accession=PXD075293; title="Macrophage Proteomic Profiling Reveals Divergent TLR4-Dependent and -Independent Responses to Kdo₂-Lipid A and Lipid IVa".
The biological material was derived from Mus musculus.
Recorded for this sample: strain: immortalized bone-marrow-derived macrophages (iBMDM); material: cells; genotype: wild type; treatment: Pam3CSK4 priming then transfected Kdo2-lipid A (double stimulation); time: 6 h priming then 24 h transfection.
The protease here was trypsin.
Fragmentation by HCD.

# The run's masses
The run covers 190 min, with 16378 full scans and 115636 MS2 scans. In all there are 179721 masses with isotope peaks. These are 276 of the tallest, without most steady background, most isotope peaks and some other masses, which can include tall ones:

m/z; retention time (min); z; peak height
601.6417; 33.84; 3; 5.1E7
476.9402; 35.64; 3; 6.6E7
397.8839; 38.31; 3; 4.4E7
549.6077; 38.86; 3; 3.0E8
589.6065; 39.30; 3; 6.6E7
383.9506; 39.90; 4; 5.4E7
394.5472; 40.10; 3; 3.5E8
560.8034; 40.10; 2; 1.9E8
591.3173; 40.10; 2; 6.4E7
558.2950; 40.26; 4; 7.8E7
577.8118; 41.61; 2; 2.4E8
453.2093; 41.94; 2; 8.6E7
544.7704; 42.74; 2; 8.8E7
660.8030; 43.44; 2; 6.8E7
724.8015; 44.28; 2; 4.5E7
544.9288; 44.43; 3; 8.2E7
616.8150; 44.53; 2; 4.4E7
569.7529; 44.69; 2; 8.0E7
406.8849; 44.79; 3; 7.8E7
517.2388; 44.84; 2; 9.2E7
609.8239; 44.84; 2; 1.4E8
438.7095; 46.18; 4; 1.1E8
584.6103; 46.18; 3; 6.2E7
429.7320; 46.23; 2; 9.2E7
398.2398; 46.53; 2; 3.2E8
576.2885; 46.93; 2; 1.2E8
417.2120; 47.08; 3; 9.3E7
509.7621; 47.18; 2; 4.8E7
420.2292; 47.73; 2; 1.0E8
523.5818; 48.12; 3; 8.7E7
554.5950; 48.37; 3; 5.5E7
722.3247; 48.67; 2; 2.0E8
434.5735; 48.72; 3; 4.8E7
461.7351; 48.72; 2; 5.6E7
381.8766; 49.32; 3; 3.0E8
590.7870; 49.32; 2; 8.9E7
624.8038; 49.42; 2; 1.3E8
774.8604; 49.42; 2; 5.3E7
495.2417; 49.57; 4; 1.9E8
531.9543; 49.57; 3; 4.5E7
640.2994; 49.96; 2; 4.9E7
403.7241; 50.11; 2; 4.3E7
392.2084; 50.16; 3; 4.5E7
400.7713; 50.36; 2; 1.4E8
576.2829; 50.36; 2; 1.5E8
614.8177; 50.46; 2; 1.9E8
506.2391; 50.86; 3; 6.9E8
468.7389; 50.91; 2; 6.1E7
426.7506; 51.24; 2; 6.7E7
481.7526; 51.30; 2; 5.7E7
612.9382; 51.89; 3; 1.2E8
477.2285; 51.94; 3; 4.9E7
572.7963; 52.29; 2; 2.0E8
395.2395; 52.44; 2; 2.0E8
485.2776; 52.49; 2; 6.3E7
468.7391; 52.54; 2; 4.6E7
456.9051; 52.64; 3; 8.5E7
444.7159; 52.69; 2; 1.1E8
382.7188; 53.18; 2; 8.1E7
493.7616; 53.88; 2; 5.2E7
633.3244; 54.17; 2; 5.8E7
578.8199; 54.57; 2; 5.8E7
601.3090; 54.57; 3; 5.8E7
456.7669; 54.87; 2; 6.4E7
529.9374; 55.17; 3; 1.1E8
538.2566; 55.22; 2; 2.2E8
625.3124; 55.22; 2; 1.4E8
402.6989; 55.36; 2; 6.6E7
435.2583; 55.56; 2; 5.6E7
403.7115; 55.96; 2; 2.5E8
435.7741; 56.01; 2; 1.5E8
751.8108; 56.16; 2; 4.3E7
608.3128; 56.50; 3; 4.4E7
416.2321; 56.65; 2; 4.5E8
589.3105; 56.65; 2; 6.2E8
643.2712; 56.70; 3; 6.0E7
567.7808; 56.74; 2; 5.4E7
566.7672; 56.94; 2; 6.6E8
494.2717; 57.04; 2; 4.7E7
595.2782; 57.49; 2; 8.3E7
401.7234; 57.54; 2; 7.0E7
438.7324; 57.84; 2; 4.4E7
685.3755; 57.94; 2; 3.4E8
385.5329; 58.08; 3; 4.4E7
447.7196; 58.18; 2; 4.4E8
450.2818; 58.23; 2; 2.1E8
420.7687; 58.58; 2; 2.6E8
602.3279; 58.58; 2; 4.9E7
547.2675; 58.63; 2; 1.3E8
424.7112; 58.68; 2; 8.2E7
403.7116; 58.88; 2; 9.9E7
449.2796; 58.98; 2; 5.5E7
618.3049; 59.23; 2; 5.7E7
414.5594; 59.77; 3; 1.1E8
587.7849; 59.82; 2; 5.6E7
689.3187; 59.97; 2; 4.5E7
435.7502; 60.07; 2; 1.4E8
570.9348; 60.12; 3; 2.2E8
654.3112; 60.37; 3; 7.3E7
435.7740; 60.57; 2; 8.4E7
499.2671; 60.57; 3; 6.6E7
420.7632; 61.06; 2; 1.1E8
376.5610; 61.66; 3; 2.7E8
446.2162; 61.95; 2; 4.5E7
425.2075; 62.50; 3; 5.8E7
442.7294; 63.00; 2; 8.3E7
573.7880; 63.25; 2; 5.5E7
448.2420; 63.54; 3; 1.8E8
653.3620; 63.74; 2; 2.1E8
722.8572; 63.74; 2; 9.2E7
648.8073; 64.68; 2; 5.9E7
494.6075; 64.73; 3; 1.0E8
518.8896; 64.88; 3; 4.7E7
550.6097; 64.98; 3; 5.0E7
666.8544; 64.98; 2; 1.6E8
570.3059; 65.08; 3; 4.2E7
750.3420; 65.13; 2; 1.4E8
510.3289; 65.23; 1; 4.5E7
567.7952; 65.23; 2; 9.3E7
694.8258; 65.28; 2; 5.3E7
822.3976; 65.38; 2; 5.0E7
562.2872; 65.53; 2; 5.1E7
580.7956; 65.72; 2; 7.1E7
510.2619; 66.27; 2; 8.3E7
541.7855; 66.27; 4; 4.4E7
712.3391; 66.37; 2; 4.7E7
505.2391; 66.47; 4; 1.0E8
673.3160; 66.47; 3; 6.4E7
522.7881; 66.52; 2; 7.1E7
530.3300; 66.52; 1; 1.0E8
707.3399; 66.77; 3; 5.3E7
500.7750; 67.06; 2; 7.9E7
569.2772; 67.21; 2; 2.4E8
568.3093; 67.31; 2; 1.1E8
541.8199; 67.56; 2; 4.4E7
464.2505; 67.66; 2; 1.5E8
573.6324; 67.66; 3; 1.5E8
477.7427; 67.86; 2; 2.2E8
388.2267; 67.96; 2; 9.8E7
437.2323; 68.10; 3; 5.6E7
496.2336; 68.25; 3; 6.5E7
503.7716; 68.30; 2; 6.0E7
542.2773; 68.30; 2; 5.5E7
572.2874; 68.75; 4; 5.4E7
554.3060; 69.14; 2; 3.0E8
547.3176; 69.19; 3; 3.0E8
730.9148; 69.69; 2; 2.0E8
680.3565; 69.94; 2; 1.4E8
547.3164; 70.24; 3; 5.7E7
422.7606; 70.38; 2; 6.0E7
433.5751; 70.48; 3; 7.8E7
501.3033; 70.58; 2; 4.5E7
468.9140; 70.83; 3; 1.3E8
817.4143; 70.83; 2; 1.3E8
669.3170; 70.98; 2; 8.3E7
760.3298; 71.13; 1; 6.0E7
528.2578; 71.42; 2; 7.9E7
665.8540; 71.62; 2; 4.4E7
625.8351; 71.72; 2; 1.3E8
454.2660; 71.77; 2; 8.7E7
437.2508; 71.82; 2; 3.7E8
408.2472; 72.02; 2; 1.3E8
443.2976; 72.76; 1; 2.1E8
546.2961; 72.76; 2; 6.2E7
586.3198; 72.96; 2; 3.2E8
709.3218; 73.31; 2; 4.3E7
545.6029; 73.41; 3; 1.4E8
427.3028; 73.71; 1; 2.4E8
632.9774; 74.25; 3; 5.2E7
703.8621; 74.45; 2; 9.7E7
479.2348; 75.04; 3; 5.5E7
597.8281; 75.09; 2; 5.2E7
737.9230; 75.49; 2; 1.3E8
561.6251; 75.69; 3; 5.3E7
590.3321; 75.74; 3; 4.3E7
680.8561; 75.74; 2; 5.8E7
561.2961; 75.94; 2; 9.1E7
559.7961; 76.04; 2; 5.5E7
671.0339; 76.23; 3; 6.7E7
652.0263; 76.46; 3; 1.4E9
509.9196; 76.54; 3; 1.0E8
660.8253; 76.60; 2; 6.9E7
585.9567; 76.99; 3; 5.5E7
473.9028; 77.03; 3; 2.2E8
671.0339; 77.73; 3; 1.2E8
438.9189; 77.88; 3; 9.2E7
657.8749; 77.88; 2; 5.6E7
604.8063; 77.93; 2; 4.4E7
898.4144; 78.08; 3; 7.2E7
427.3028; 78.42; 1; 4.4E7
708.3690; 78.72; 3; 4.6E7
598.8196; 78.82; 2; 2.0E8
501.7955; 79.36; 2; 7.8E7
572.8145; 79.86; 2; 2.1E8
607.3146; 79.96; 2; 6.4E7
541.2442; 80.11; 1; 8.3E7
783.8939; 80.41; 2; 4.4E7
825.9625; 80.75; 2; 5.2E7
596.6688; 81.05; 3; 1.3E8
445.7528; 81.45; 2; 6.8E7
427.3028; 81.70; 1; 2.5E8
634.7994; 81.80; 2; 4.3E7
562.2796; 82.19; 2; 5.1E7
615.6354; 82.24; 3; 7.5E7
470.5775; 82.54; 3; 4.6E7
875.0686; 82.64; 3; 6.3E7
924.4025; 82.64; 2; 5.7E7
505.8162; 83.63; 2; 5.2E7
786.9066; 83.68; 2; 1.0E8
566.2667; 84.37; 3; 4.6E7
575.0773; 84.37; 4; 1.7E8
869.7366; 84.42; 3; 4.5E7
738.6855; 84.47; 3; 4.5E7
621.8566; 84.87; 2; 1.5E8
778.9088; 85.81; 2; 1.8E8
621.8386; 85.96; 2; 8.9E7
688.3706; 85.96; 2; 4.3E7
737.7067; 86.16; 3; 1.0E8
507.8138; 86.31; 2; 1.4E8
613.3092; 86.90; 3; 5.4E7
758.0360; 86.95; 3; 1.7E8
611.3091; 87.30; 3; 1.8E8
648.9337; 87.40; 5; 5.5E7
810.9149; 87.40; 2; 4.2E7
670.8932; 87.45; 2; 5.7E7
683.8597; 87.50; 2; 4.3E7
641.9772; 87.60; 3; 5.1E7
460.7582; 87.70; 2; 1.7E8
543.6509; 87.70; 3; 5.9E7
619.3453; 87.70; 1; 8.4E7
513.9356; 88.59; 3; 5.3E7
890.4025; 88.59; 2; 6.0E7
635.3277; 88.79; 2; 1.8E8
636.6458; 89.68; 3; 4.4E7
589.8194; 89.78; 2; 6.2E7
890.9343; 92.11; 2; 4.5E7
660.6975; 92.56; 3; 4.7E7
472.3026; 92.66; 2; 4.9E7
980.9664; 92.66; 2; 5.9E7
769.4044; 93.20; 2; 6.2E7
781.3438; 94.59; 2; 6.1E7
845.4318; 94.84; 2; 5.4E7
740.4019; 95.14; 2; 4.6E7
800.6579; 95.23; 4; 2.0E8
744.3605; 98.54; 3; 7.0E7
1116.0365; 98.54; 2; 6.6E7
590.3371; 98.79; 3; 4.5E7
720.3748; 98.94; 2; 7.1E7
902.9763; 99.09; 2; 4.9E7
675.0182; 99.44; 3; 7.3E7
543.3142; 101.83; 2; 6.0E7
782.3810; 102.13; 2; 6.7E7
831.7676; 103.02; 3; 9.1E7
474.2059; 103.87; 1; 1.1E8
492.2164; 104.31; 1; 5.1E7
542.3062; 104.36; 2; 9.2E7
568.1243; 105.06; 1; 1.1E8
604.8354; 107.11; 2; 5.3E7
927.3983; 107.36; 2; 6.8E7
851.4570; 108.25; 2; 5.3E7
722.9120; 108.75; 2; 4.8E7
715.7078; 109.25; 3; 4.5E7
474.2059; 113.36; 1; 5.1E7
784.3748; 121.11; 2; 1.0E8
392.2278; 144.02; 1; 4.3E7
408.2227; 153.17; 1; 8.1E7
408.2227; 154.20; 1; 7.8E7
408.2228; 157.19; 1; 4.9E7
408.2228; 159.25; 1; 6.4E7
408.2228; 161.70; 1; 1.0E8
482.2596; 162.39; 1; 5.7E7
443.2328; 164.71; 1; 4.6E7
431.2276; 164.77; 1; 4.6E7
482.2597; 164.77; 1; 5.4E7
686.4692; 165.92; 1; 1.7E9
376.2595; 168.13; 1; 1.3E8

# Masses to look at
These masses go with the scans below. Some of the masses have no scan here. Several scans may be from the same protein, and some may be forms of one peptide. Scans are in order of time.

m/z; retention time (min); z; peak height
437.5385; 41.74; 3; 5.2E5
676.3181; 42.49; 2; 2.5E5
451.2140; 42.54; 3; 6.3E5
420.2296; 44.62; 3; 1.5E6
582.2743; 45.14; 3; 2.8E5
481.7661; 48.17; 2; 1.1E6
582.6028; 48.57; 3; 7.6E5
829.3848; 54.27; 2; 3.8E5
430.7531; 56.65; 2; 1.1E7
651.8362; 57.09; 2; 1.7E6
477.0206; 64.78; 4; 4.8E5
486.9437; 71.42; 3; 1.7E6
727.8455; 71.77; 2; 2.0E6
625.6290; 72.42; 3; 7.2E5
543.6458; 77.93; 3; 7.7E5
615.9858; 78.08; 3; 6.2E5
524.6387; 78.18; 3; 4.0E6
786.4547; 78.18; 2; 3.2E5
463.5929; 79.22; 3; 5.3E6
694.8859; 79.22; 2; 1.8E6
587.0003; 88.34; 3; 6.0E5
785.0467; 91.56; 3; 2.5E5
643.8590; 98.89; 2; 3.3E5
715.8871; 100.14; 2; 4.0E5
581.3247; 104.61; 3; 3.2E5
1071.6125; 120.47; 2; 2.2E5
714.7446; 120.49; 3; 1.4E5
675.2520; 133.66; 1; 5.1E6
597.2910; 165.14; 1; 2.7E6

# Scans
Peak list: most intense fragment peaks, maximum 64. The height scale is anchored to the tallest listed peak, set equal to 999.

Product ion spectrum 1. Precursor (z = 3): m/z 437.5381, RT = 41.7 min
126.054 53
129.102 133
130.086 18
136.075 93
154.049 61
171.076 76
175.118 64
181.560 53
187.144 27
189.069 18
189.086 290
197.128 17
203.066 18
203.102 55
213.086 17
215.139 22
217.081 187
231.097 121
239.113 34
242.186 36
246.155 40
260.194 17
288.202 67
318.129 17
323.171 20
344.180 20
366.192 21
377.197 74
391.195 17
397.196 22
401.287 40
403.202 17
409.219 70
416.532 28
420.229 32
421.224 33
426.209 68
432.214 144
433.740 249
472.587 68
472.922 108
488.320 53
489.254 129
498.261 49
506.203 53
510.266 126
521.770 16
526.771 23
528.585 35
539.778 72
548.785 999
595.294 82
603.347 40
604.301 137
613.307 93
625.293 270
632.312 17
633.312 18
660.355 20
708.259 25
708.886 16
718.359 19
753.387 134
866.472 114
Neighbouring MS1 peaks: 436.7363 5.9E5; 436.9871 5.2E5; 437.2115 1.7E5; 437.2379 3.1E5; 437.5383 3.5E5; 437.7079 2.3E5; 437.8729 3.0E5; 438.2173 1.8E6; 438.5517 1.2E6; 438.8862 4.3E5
Best hit: RM[Dioxidation]GESDDSILR
Estimated probability: 40%
Protein: Small ribosomal subunit protein eS21 (Rps21, Q9CQR2), if the peptide is right
Annotation: 175.118: y1+ | 189.086: b3++ | 288.202: y2+ | 401.287: y3+ | 403.202: y7++ | 488.320: y4+ | 506.203: b4+ | 603.347: y5+ | 708.259: b6+ | 718.359: y6+

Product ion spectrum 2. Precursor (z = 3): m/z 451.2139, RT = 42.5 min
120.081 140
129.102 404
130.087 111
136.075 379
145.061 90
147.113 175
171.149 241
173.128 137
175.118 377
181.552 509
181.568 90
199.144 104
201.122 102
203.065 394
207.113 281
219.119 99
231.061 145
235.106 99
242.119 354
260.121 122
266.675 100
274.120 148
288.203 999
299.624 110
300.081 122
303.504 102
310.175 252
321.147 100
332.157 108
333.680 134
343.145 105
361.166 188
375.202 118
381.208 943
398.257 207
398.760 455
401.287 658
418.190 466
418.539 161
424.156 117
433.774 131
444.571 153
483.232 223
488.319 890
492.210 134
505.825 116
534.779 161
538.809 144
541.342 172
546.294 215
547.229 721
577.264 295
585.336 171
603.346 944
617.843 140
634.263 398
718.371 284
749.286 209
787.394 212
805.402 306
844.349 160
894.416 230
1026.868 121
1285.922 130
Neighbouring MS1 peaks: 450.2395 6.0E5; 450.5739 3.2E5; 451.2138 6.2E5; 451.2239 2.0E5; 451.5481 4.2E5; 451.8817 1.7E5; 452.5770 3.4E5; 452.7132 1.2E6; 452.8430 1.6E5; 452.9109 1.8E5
Best hit: [Carbamidomethyl]-RM[Oxidation]GESDDSILR
Estimated probability: 85%
Protein: Small ribosomal subunit protein eS21 (Rps21, Q9CQR2)
Annotation: 173.128: int. SI-CO | 175.118: y1+ | 201.122: int. SI | 203.065: int. SD | 231.061: int. DD | 274.120: b4++ | 288.203: y2+ | 361.166: b2+ | 401.287: y3+ | 418.190: b3+ | 483.232: b4-CH4SO+ | 488.319: y4+ | 547.229: b4+ | 585.336: y5-H2O+ | 603.346: y5+ | 634.263: b5+ | 718.371: y6+ | 749.286: b6+ | 787.394: y7-H2O+ | 805.402: y7+

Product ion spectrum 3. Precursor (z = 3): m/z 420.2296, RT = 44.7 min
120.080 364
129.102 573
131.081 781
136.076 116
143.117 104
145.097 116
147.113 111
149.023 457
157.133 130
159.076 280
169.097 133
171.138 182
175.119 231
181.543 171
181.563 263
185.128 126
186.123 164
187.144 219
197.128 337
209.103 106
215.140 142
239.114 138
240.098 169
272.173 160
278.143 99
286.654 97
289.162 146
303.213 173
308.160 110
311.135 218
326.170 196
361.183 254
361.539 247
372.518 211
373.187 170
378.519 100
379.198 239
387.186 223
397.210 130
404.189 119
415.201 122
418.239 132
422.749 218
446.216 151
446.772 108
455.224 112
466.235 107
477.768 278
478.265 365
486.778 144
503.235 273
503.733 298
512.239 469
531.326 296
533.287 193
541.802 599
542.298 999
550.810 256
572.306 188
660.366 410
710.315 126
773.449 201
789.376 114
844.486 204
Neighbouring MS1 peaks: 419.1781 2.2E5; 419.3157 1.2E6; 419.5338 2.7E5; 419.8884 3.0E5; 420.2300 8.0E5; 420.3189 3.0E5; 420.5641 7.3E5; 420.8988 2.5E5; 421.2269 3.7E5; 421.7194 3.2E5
Best hit: SAQQALELDRK
Estimated probability: 99%
Protein: Spliceosome associated factor 3, U4/U6 recycling protein (Sart3, Q9JLI8)
Annotation: 129.102: y1-H2O+ | 131.081: a2+ | 147.113: y1+ | 159.076: b2+ | 303.213: y2+ | 415.201: b4+ | 418.239: y3+ | 422.749: y7++ | 477.768: y8-H2O++ | 478.265: y8-NH3++ | 486.778: y8++ | 531.326: y4+ | 541.802: y9-H2O++ | 542.298: y9-NH3++ | 550.810: y9++ | 660.366: y5+ | 773.449: y6+ | 844.486: y7+

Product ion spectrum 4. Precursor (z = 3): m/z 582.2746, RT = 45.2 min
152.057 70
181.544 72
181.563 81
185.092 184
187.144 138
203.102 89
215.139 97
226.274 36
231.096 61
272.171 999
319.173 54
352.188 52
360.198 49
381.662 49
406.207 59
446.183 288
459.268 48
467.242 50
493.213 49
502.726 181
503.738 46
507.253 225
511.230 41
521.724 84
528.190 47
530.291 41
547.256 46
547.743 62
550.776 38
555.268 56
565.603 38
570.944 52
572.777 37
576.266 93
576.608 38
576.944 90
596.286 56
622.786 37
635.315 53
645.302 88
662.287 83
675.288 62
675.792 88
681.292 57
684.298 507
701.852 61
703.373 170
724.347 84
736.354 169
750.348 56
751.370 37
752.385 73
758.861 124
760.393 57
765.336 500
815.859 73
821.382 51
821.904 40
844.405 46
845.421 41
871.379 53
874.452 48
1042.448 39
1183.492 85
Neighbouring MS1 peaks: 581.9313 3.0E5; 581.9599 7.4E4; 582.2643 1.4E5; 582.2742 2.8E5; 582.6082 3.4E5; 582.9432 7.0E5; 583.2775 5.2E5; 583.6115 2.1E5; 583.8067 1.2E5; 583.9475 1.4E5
Best hit: RFYEQM[Oxidation]NGPVTSGSR
Estimated probability: 99%
Protein: Elongation factor 1-delta (Eef1d, P57776)
Annotation: 319.173: y3+ | 352.188: y7++ | 406.207: y4+ | 467.242: b3+ | 493.213: b7++ | 502.726: y10-NH3++ | 507.253: y5+ | 511.230: y10++ | 521.724: b8++ | 576.266: p-H2O+++ | 576.608: p-NH3+++ | 596.286: b4+ | 703.373: y7+ | 724.347: b5+ | 760.393: y8+ | 871.379: b6+ | 874.452: y9+ | 1042.448: b8+

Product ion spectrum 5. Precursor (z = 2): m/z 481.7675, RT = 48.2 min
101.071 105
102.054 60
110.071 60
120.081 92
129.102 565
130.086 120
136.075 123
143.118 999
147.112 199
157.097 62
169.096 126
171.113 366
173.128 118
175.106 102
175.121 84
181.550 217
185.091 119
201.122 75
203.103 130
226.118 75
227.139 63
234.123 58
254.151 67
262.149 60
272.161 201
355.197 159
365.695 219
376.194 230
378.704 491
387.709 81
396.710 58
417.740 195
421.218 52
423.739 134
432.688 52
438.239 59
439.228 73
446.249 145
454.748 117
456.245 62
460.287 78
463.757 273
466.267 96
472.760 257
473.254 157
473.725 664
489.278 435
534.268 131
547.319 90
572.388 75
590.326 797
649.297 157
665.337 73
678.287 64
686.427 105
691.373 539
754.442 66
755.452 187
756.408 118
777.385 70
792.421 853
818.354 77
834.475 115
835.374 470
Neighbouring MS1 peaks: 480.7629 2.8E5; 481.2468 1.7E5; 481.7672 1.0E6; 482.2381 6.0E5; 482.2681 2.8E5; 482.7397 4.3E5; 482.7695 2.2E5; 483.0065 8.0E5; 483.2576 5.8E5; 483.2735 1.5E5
Best hit: GITTTLNSR
Estimated probability: 99%
Protein: DNA replication licensing factor MCM5 (Mcm5, P49718)
Annotation: 143.118: a2+ | 171.113: b2+ | 175.106: int. TT-CO | 175.121: y1+ | 185.091: int. TT-H2O | 203.103: int. TT | 254.151: b3-H2O+ | 262.149: y2+ | 272.161: b3+ | 355.197: b4-H2O+ | 376.194: y3+ | 387.709: y7-H2O++ | 396.710: y7++ | 456.245: b5-H2O+ | 472.760: p-H2O++ | 473.254: p-NH3++ | 489.278: y4+ | 590.326: y5+ | 691.373: y6+ | 792.421: y7+

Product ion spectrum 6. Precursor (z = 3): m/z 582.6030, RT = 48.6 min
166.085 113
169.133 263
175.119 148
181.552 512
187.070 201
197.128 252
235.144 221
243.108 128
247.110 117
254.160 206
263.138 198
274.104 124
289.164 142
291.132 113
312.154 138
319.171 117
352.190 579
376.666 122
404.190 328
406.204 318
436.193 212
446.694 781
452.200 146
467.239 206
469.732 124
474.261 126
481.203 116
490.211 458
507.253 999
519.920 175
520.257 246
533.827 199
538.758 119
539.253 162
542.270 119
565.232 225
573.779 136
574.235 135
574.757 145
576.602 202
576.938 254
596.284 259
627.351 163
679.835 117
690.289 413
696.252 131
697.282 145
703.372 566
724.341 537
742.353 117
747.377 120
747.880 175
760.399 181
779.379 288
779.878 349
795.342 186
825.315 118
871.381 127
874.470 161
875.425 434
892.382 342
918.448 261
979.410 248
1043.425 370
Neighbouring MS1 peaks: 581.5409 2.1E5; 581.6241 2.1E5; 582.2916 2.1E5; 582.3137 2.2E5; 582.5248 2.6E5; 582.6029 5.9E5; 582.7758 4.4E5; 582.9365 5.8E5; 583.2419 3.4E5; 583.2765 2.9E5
Against scan 4, this peptide measures about 0.99 Da heavier. The peaks in common include that scan's b5+, b6+, y3+, y4+, y5+, y7+, y7++ and y8+. Shifted by that mass: scan 4's b8+ to 1043.425, y9+ to 875.425.
Best hit: RFYEQM[Oxidation]N[Deamidated]GPVTSGSR
Estimated probability: 99%
Protein: Elongation factor 1-delta (Eef1d, P57776)
Annotation: 175.119: y1+ | 319.171: y3+ | 352.190: y7++ | 406.204: y4+ | 436.193: b6++ | 467.239: b3+ | 507.253: y5+ | 576.602: p-H2O+++ | 576.938: p-H2O+++ isotope | 596.284: b4+ | 703.372: y7+ | 724.341: b5+ | 760.399: y8+ | 795.342: y14++ | 871.381: b6+ | 875.425: y9+ | 1043.425: b8+

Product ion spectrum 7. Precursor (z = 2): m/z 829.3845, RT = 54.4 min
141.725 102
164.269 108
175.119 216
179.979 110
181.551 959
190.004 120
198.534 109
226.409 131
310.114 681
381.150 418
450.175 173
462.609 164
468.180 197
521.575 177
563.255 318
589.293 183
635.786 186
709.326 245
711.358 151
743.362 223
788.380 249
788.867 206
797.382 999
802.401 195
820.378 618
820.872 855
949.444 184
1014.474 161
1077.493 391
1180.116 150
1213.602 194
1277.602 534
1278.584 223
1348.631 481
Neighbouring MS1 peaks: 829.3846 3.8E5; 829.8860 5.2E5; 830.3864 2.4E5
Best hit: [Carbamidomethyl]-DHASIQM[Oxidation]NVAEVDR
Estimated probability: 80%
Runners-up: D[Carbamidomethyl]HASIQM[Oxidation]NVAEVDR (5%)
Protein: Small ribosomal subunit protein eS21 (Rps21, Q9CQR2)
Annotation, assuming the first: 175.119: y1+ | 310.114: b2+ | 381.150: b3+ | 450.175: b4-H2O+ | 468.180: b4+ | 563.255: b5-H2O+ | 589.293: y5+ | 709.326: b6+ | 711.358: y13-CH4SO++ | 743.362: y13++ | 797.382: p-CH4SO++ | 802.401: y7+ | 820.378: p-H2O++ | 820.872: p-NH3++ | 949.444: y8+ | 1077.493: y9+ | 1277.602: y11+ | 1348.631: y12+

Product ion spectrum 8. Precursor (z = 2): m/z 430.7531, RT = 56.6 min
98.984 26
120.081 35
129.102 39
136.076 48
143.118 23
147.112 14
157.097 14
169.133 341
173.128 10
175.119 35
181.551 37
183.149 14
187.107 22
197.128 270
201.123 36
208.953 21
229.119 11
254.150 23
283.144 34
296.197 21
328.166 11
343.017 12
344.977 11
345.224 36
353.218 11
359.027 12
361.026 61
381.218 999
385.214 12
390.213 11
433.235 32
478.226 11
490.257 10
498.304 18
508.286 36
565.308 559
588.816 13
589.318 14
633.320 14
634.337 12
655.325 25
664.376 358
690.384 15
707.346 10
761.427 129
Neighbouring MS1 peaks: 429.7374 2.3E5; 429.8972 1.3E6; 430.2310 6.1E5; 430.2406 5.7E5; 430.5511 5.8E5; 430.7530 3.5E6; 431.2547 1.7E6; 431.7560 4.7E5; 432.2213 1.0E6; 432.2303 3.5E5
Best hit: VPVGYGIR
Estimated probability: 99%
Protein: Elongation factor 1-delta (Eef1d, P57776) (or a close relative)
Annotation: 129.102: int. VG-CO | 136.076: immonium Y | 157.097: int. VG | 169.133: a2+ | 175.119: y1+ | 197.128: b2+ | 254.150: int. PVG | 296.197: b3+ | 345.224: y3+ | 353.218: b4+ | 381.218: y7++ | 508.286: y4+ | 565.308: y5+ | 664.376: y6+ | 761.427: y7+

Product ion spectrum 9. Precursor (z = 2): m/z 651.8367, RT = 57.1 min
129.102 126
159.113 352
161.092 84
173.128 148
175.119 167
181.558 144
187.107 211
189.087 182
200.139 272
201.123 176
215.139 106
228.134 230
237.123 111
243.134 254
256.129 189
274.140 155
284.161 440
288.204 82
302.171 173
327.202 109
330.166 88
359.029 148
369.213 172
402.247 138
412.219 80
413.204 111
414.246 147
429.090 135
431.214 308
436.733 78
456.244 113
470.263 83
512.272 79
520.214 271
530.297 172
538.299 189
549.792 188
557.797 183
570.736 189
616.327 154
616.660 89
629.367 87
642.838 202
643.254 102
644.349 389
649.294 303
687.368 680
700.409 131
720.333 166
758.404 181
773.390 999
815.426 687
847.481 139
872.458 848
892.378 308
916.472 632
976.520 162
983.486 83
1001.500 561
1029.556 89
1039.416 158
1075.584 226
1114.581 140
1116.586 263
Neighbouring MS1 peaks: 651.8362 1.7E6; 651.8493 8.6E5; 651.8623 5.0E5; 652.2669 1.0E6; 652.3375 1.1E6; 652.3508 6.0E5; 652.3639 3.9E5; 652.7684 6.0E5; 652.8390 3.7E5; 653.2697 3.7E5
Best hit: TSLEVENQNLR
Estimated probability: 99%
Protein: Elongation factor 1-delta (Eef1d, P57776)
Annotation: 161.092: a2+ | 175.119: y1+ | 189.087: b2+ | 284.161: b3-H2O+ | 288.204: y2+ | 302.171: b3+ | 330.166: int. SLE | 402.247: y3+ | 413.204: b4-H2O+ | 431.214: b4+ | 436.733: y7++ | 512.272: b5-H2O+ | 557.797: y9++ | 644.349: y5+ | 773.390: y6+ | 872.458: y7+ | 983.486: y8-H2O+ | 1001.500: y8+ | 1114.581: y9+

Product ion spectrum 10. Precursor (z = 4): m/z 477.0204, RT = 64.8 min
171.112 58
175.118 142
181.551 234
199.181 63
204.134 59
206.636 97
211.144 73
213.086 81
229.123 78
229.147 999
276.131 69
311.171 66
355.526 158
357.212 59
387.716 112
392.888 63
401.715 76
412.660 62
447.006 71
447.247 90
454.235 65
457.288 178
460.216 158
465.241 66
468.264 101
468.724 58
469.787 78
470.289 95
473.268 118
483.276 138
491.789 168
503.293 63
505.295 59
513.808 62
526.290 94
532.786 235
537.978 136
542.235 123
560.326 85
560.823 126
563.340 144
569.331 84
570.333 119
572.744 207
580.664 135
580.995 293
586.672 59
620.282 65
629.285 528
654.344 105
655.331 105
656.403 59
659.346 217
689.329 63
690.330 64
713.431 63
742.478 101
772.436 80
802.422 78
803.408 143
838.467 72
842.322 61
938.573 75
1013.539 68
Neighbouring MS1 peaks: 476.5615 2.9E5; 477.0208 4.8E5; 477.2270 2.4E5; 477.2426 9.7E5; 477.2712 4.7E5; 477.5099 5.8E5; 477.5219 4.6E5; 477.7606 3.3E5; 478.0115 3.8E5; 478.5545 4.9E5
Best hit: FQEHIIQAPKPVEAIK[Carbamidomethyl]
Estimated probability: 15%
Runners-up: FQEHIIQAPKPVE[Carbamidomethyl]AIK (10%); FQEHIIQAPK[Carbamidomethyl]PVEAIK (10%)
Protein: Cysteine and histidine-rich domain-containing protein 1 (Chordc1, Q9D1P4), if the peptide is right
Annotation, assuming the first: 204.134: y1+ | 276.131: b2+ | 357.212: y6++ | 469.787: y8++ | 532.786: b9++ | 542.235: b4+ | 560.326: y10-H2O++ | 560.823: y10-NH3++ | 569.331: y10++ | 586.672: y15+++ | 655.331: b5+ | 713.431: y6+ | 938.573: y8+

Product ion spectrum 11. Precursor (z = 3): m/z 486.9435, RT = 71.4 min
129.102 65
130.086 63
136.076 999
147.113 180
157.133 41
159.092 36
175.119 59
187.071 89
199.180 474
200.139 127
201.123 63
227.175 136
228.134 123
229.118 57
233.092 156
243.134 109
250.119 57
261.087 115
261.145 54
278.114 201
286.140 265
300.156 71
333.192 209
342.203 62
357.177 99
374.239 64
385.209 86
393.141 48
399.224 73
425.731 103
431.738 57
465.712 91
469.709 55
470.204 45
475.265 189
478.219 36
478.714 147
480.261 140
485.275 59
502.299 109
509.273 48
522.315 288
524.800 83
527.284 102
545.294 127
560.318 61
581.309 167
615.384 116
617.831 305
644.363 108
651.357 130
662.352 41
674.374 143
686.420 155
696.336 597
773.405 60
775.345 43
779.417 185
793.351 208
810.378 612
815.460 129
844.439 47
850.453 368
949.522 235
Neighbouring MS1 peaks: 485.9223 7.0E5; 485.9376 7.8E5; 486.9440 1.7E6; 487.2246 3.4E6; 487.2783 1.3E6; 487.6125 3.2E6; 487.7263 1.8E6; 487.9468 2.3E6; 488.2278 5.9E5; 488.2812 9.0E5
Best hit: KDLSTVEALQNLK
Estimated probability: 90%
Protein: Acidic leucine-rich nuclear phosphoprotein 32 family member E (Anp32e, P97822)
Annotation: 129.102: y1-H2O+ | 130.086: y1-NH3+ | 147.113: y1+ | 374.239: y3+ | 485.275: y4-NH3+ | 502.299: y4+ | 527.284: b5-H2O+ | 545.294: b5+ | 615.384: y5+ | 644.363: b6+ | 686.420: y6+ | 773.405: b7+ | 815.460: y7+ | 844.439: b8+

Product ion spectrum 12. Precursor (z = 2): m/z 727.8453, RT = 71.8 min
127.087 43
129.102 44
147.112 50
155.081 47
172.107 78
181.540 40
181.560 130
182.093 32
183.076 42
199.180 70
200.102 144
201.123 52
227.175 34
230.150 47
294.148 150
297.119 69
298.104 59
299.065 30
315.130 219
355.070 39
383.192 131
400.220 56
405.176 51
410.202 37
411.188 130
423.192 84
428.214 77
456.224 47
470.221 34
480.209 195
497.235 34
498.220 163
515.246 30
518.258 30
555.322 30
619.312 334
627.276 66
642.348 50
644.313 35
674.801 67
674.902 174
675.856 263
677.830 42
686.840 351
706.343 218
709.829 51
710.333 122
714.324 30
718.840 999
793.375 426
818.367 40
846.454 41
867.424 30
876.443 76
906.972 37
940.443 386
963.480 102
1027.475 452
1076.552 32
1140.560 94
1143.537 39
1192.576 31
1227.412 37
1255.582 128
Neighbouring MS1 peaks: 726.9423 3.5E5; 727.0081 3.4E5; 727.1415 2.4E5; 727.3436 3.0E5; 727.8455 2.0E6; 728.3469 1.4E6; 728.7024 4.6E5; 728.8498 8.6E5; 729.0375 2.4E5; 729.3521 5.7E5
Best hit: QADLSFSSPVEM[Oxidation]K
Estimated probability: 99%
Protein: Heterogeneous nuclear ribonucleoproteins C1/C2 (Hnrnpc, Q9Z204)
Annotation: 129.102: y1-H2O+ | 147.112: y1+ | 172.107: a2+ | 182.093: b2-H2O+ | 183.076: b2-NH3+ | 200.102: b2+ | 201.123: int. LS | 230.150: y2-CH4SO+ | 294.148: y2+ | 297.119: b3-H2O+ | 298.104: b3-NH3+ | 315.130: b3+ | 400.220: a4+ | 405.176: y3-H2O+ | 410.202: b4-H2O+ | 411.188: b4-NH3+ | 423.192: y3+ | 428.214: b4+ | 497.235: b5-H2O+ | 498.220: b5-NH3+ | 515.246: b5+ | 619.312: y5+ | 642.348: y6-CH4SO+ | 706.343: y6+ | 718.840: p-H2O++ | 793.375: y7+ | 818.367: b8-H2O+ | 876.443: y8-CH4SO+ | 940.443: y8+ | 963.480: y9-CH4SO+ | 1027.475: y9+ | 1140.560: y10+ | 1143.537: b11-H2O+ | 1255.582: y11+

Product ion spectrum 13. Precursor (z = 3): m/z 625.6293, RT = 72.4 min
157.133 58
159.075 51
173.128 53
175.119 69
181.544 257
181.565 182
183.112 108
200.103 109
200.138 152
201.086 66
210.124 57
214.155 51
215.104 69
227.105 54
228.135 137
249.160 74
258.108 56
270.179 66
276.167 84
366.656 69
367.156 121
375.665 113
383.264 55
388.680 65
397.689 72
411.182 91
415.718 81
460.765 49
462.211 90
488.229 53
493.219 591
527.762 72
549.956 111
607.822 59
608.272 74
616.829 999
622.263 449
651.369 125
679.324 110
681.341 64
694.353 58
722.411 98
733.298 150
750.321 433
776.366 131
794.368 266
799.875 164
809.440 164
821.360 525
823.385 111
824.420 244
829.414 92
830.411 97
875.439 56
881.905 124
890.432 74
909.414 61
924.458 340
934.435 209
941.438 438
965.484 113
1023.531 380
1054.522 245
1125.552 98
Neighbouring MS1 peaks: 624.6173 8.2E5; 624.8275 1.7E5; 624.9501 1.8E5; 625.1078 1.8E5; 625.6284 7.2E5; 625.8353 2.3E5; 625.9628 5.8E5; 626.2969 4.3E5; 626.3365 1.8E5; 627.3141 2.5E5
Best hit: KTSDFNTFLAQEGC[Carbamidomethyl]TR
Estimated probability: 99%
Protein: Cysteine and histidine-rich domain-containing protein 1 (Chordc1, Q9D1P4)
Annotation: 175.119: y1+ | 200.103: int. AQ | 258.108: int. QE | 276.167: y2+ | 366.656: y6-H2O++ | 375.665: y6++ | 388.680: b7-H2O++ | 397.689: b7++ | 411.182: y7++ | 462.211: b8-H2O++ | 493.219: y4+ | 527.762: b9++ | 622.263: y5+ | 733.298: y6-NH3+ | 750.321: y6+ | 776.366: b7-H2O+ | 794.368: b7+ | 821.360: y7+ | 934.435: y8+ | 941.438: b8+ | 1054.522: b9+ | 1125.552: b10+

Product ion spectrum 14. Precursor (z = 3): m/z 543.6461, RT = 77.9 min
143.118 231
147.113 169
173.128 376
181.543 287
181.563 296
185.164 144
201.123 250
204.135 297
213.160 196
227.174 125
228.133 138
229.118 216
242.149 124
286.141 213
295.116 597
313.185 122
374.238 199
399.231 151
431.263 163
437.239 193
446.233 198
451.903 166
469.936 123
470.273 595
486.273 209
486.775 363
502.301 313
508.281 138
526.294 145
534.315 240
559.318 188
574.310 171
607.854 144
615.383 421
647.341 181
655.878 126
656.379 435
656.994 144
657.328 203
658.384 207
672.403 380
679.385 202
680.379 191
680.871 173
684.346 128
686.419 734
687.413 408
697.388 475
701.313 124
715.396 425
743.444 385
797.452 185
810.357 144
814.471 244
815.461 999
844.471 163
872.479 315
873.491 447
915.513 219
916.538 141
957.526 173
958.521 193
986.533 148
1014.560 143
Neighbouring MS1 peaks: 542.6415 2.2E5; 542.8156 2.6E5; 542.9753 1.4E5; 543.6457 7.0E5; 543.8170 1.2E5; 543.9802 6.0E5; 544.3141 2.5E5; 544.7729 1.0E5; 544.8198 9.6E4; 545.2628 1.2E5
Best hit: [Carbamidomethyl]-IKDLSTVEALQNLK
Estimated probability: 30%
Runners-up: IK[Carbamidomethyl]DLSTVEALQNLK (25%); IKD[Carbamidomethyl]LSTVEALQNLK (10%)
Protein: Acidic leucine-rich nuclear phosphoprotein 32 family member E (Anp32e, P97822), if the peptide is right
Annotation, assuming the first: 143.118: a1+ | 147.113: y1+ | 313.185: int. ALQ | 374.238: y3+ | 399.231: b7-NH3++ | 502.301: y4+ | 615.383: y5+ | 686.419: y6+ | 697.388: b6-H2O+ | 715.396: b6+ | 797.452: b7-NH3+ | 814.471: b7+ | 815.461: y7+ | 1014.560: b9+

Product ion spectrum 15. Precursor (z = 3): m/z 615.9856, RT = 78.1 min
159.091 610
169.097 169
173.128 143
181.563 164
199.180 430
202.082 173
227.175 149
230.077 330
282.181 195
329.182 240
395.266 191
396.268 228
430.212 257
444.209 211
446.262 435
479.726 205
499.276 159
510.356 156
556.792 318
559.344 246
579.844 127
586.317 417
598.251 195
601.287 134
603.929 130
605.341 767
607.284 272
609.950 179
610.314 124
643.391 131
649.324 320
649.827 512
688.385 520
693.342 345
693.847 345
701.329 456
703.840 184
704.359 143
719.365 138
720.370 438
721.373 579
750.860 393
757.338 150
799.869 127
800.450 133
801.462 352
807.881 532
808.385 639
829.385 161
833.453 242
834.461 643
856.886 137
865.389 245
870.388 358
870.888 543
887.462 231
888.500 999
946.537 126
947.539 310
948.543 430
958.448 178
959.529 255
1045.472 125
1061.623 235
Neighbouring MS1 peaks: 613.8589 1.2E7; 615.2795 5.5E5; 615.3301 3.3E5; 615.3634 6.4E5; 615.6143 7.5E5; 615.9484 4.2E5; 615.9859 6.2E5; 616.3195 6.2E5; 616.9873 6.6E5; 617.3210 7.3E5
Best hit: KAEPM[Oxidation]QWASLELPTTK
Estimated probability: 99%
Protein: Cysteine and histidine-rich domain-containing protein 1 (Chordc1, Q9D1P4)
Annotation: 159.091: immonium W | 329.182: b3+ | 444.209: b7++ | 446.262: y4+ | 479.726: b8++ | 559.344: y5+ | 610.314: p-NH3+++ | 688.385: y6+ | 701.329: b6+ | 750.860: y13-NH3++ | 801.462: y7+ | 870.388: b7-NH3+ | 888.500: y8+ | 958.448: b8+ | 959.529: y9+ | 1045.472: b9+

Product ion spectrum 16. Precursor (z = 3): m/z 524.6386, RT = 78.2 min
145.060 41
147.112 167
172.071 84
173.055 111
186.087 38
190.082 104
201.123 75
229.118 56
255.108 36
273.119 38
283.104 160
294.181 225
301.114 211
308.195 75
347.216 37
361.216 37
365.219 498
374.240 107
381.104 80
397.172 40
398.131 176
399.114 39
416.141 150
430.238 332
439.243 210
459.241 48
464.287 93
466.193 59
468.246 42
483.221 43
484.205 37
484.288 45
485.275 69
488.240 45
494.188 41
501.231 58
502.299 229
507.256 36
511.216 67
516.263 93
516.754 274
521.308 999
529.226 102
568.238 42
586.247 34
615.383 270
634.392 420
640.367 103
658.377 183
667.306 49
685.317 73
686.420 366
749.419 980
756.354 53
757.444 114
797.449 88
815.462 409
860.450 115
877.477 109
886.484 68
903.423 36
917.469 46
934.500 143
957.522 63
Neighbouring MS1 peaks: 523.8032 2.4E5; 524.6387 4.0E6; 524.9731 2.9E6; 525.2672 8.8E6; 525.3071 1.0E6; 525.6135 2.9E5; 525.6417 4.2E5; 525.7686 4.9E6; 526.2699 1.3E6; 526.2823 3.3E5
Compared with scan 11, this peptide measures about 113.09 Da heavier. Shared peaks include that scan's y1+, y3+, y4+, y5+, y6+ and y7+. Moved by the same mass: scan 11's b5+ to 658.377 (b6+ here), b6+ to 757.444 (b7+ here), b7+ to 886.484 (b8+ here), b8+ to 957.522 (b9+ here).
Best hit: IKDLSTVEALQNLK
Estimated probability: 99%
Protein: Acidic leucine-rich nuclear phosphoprotein 32 family member E (Anp32e, P97822)
Annotation: 147.112: y1+ | 308.195: y5++ | 374.240: y3+ | 484.288: y4-H2O+ | 485.275: y4-NH3+ | 502.299: y4+ | 615.383: y5+ | 640.367: b6-H2O+ | 658.377: b6+ | 686.420: y6+ | 757.444: b7+ | 797.449: y7-H2O+ | 815.462: y7+ | 886.484: b8+ | 957.522: b9+

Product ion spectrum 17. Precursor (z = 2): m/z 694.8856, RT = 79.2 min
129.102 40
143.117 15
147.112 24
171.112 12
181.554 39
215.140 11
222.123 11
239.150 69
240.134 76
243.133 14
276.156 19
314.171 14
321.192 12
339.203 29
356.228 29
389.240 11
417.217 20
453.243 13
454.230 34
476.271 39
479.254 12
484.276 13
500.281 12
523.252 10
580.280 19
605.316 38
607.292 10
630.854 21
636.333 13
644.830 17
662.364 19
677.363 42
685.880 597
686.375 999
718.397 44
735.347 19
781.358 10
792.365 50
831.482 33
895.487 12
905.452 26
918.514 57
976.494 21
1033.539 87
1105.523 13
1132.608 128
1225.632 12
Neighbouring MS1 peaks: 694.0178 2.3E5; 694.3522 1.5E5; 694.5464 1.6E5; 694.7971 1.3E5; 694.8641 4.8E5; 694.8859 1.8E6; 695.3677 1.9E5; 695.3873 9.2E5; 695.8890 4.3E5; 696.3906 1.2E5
Best hit: QKVDSLLESLEK
Estimated probability: 99%
Protein: Heterogeneous nuclear ribonucleoproteins C1/C2 (Hnrnpc, Q9Z204)
Annotation: 129.102: y1-H2O+ | 147.112: y1+ | 215.140: int. LE-CO | 239.150: b2-H2O+ | 240.134: b2-NH3+ | 243.133: int. LE | 276.156: y2+ | 339.203: b3-NH3+ | 356.228: b3+ | 389.240: y3+ | 453.243: b4-H2O+ | 454.230: b4-NH3+ | 476.271: y4+ | 605.316: y5+ | 630.854: y11++ | 685.880: p-H2O++ | 686.375: p-NH3++ | 718.397: y6+ | 831.482: y7+ | 895.487: b8-H2O+ | 918.514: y8+ | 1033.539: y9+ | 1132.608: y10+ | 1225.632: b11-NH3+

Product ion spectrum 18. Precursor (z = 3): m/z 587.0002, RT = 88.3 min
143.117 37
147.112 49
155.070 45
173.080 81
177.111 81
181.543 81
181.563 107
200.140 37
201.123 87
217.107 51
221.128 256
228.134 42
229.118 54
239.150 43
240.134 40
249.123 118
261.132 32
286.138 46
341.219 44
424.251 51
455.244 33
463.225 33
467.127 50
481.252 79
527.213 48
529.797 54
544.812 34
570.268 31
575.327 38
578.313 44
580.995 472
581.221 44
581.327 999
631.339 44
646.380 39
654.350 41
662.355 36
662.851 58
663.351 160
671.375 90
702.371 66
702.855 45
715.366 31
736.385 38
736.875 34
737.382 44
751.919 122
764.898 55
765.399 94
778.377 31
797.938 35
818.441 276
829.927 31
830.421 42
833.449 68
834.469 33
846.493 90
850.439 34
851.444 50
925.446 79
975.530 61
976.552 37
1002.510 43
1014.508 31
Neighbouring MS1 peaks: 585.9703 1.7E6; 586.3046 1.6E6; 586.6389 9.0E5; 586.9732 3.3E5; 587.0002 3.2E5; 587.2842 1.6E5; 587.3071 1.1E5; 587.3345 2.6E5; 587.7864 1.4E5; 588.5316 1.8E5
Compared with scan 17, the neutral mass is about 370.22 Da heavier. The peaks in common include that scan's y1+. Shifted by that mass: scan 17's y2+ to 646.380 (y5+ here), y4+ to 846.493 (y7+ here), y5+ to 975.530 (y8+ here).
Best hit: QKVDSLLESLEKIEK
Estimated probability: 90%
Protein: Heterogeneous nuclear ribonucleoproteins C1/C2 (Hnrnpc, Q9Z204)
Annotation: 147.112: y1+ | 201.123: int. SL | 239.150: b2-H2O+ | 240.134: b2-NH3+ | 544.812: y9++ | 580.995: p-H2O+++ | 581.327: p-NH3+++ | 646.380: y5+ | 654.350: b6-NH3+ | 671.375: b6+ | 751.919: y13++ | 797.938: b14-H2O++ | 846.493: y7+ | 975.530: y8+

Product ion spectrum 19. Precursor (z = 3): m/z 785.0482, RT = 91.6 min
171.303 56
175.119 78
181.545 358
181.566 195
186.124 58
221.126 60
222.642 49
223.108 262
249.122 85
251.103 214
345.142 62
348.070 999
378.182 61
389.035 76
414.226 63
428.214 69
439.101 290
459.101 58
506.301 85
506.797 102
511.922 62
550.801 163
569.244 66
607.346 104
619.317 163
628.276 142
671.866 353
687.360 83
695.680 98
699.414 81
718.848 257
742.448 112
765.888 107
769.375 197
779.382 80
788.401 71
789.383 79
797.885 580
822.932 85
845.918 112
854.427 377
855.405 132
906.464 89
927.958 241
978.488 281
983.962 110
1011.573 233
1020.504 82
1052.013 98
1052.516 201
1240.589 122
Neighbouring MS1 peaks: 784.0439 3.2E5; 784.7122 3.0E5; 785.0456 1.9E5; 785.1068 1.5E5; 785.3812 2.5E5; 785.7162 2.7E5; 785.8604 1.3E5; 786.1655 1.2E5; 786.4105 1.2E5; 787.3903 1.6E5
Best hit: SYFTFIGTPVQATNM[Oxidation]NDFKR
Estimated probability: 90%
Protein: Thioredoxin-like protein 1 (Txnl1, Q8CDN6)
Annotation: 175.119: y1+ | 223.108: a2+ | 251.103: b2+ | 628.276: b5-H2O+ | 718.848: y12++ | 765.888: y14-CH4SO++ | 769.375: y13++ | 797.885: y14++ | 845.918: y15-NH3++ | 854.427: y15++ | 927.958: y16++ | 978.488: y17++ | 1052.013: y18++ | 1052.516: y18++ isotope

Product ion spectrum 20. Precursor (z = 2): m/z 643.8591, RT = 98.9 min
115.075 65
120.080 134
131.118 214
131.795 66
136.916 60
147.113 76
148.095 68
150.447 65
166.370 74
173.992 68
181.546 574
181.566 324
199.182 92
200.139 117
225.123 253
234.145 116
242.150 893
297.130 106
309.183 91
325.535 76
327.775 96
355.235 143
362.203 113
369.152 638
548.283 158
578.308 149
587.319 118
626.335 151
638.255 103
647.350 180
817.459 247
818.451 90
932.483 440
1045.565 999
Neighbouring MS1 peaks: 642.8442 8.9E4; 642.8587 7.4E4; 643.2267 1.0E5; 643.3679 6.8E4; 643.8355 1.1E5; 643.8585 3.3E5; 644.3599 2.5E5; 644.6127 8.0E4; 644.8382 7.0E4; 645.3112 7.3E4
Best hit: IQLDGLVWGASK
Estimated probability: 99%
Protein: Elongation factor 1-delta (Eef1d, P57776)
Annotation: 147.113: y1+ | 225.123: b2-NH3+ | 234.145: y2+ | 242.150: b2+ | 355.235: b3+ | 362.203: y4+ | 548.283: y5+ | 578.308: y11-H2O++ | 587.319: y11++ | 647.350: y6+ | 817.459: y8+ | 932.483: y9+ | 1045.565: y10+

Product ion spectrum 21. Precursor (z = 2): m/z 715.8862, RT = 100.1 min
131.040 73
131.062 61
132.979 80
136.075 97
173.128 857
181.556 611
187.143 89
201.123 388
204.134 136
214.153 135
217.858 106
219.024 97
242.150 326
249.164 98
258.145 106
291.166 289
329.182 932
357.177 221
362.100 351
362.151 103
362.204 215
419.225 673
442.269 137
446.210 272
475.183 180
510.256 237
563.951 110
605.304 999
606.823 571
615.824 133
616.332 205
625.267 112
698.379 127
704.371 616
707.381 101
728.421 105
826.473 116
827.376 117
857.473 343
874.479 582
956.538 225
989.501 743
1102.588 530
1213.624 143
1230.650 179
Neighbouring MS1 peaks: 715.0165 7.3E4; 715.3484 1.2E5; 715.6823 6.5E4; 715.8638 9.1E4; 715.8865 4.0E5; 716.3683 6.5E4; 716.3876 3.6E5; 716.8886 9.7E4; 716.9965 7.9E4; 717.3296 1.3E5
Best hit: no confident match

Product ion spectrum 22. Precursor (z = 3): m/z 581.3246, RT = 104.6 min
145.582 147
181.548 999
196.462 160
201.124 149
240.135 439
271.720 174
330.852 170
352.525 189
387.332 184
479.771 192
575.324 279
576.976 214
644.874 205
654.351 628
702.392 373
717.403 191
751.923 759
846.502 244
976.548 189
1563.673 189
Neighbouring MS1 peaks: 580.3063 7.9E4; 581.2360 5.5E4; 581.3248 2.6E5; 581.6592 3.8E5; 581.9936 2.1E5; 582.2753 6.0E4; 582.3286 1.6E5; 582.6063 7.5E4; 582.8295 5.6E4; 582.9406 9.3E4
Compared with scan 18, the neutral mass is about 17.03 Da lighter. Shared peaks include scan 18's y7+ and y13++. Shifted by that mass: that scan's b6+ to 654.351.
Best hit: [Gln->pyro-Glu]-QKVDSLLESLEKIEK
Estimated probability: 90%
Protein: Heterogeneous nuclear ribonucleoproteins C1/C2 (Hnrnpc, Q9Z204)
Annotation: 201.124: int. SL | 240.135: b2+ | 575.324: p-H2O+++ | 644.874: y11++ | 654.351: b6+ | 702.392: y12++ | 751.923: y13++ | 846.502: y7+

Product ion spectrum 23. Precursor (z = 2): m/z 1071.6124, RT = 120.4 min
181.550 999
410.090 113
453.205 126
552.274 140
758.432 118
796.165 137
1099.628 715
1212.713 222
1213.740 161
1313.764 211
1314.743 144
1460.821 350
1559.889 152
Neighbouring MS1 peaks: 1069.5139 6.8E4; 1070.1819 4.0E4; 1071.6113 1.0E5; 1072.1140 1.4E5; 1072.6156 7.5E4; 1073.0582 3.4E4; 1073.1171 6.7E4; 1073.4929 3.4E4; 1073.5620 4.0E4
Best hit: LNGQGLVFTLPLTDQVSVIK
Estimated probability: 90%
Protein: Splicing factor 3A subunit 1 (Sf3a1, Q8K4Z5)
Annotation: 453.205: b5-NH3+ | 1099.628: y10+ | 1212.713: y11+ | 1313.764: y12+ | 1460.821: y13+ | 1559.889: y14+

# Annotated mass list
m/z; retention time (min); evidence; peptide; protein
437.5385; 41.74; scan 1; RM[Dioxidation]GESDDSILR (only a guess); Rps21, if the peptide is right
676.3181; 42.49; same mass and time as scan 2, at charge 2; [Carbamidomethyl]-RM[Oxidation]GESDDSILR; Rps21
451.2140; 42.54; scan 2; [Carbamidomethyl]-RM[Oxidation]GESDDSILR; Rps21
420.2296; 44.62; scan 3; SAQQALELDRK; Sart3
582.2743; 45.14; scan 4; RFYEQM[Oxidation]NGPVTSGSR; Eef1d
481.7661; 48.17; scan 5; GITTTLNSR; Mcm5
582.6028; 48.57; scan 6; RFYEQM[Oxidation]N[Deamidated]GPVTSGSR; Eef1d
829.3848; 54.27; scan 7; [Carbamidomethyl]-DHASIQM[Oxidation]NVAEVDR (site uncertain); Rps21
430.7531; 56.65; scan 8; VPVGYGIR; Eef1d (or a close relative)
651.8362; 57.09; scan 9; TSLEVENQNLR; Eef1d
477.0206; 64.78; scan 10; FQEHIIQAPKPVEAIK[Carbamidomethyl] (only a guess); Chordc1, if the peptide is right
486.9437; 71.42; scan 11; KDLSTVEALQNLK; Anp32e
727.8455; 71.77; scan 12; QADLSFSSPVEM[Oxidation]K; Hnrnpc
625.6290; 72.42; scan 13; KTSDFNTFLAQEGC[Carbamidomethyl]TR; Chordc1
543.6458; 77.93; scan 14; [Carbamidomethyl]-IKDLSTVEALQNLK (only a guess); Anp32e, if the peptide is right
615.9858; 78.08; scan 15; KAEPM[Oxidation]QWASLELPTTK; Chordc1
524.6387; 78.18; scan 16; IKDLSTVEALQNLK; Anp32e
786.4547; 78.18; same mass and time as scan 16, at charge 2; IKDLSTVEALQNLK; Anp32e
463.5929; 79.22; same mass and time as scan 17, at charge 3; QKVDSLLESLEK; Hnrnpc
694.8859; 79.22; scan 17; QKVDSLLESLEK; Hnrnpc
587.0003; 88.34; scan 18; QKVDSLLESLEKIEK; Hnrnpc
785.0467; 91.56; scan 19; SYFTFIGTPVQATNM[Oxidation]NDFKR; Txnl1
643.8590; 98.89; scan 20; IQLDGLVWGASK; Eef1d
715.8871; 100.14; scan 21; no label; -
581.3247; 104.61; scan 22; [Gln->pyro-Glu]-QKVDSLLESLEKIEK; Hnrnpc
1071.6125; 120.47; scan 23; LNGQGLVFTLPLTDQVSVIK; Sf3a1
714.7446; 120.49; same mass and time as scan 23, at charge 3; LNGQGLVFTLPLTDQVSVIK; Sf3a1
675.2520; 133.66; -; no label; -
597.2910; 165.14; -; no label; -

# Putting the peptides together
- Scans 2 and 7: 2 peptides of Small ribosomal subunit protein eS21 (Rps21, Q9CQR2). These scans cover residues 28-41 and 61-71 of its 83 residues. Scan 1 may belong here too.
- Scans 4, 6, 8, 9 and 20: 4 peptides of Elongation factor 1-delta (Eef1d, P57776). These scans cover residues 24-38, 85-95, 221-232 and 234-241 of its 281 residues. 1 of the peptides could also come from a close relative.
- Scans 11 and 16: 2 peptides of Acidic leucine-rich nuclear phosphoprotein 32 family member E (Anp32e, P97822). These scans cover residues 100-113 of its 260 residues. Scan 14 may belong here too.
- Scans 12, 17, 18 and 22: 3 peptides of Heterogeneous nuclear ribonucleoproteins C1/C2 (Hnrnpc, Q9Z204). These scans cover residues 206-220 and 225-237 of its 313 residues.
- Scans 13 and 15: 2 peptides of Cysteine and histidine-rich domain-containing protein 1 (Chordc1, Q9D1P4). These scans cover residues 198-213 and 306-321 of its 331 residues. Scan 10 may belong here too.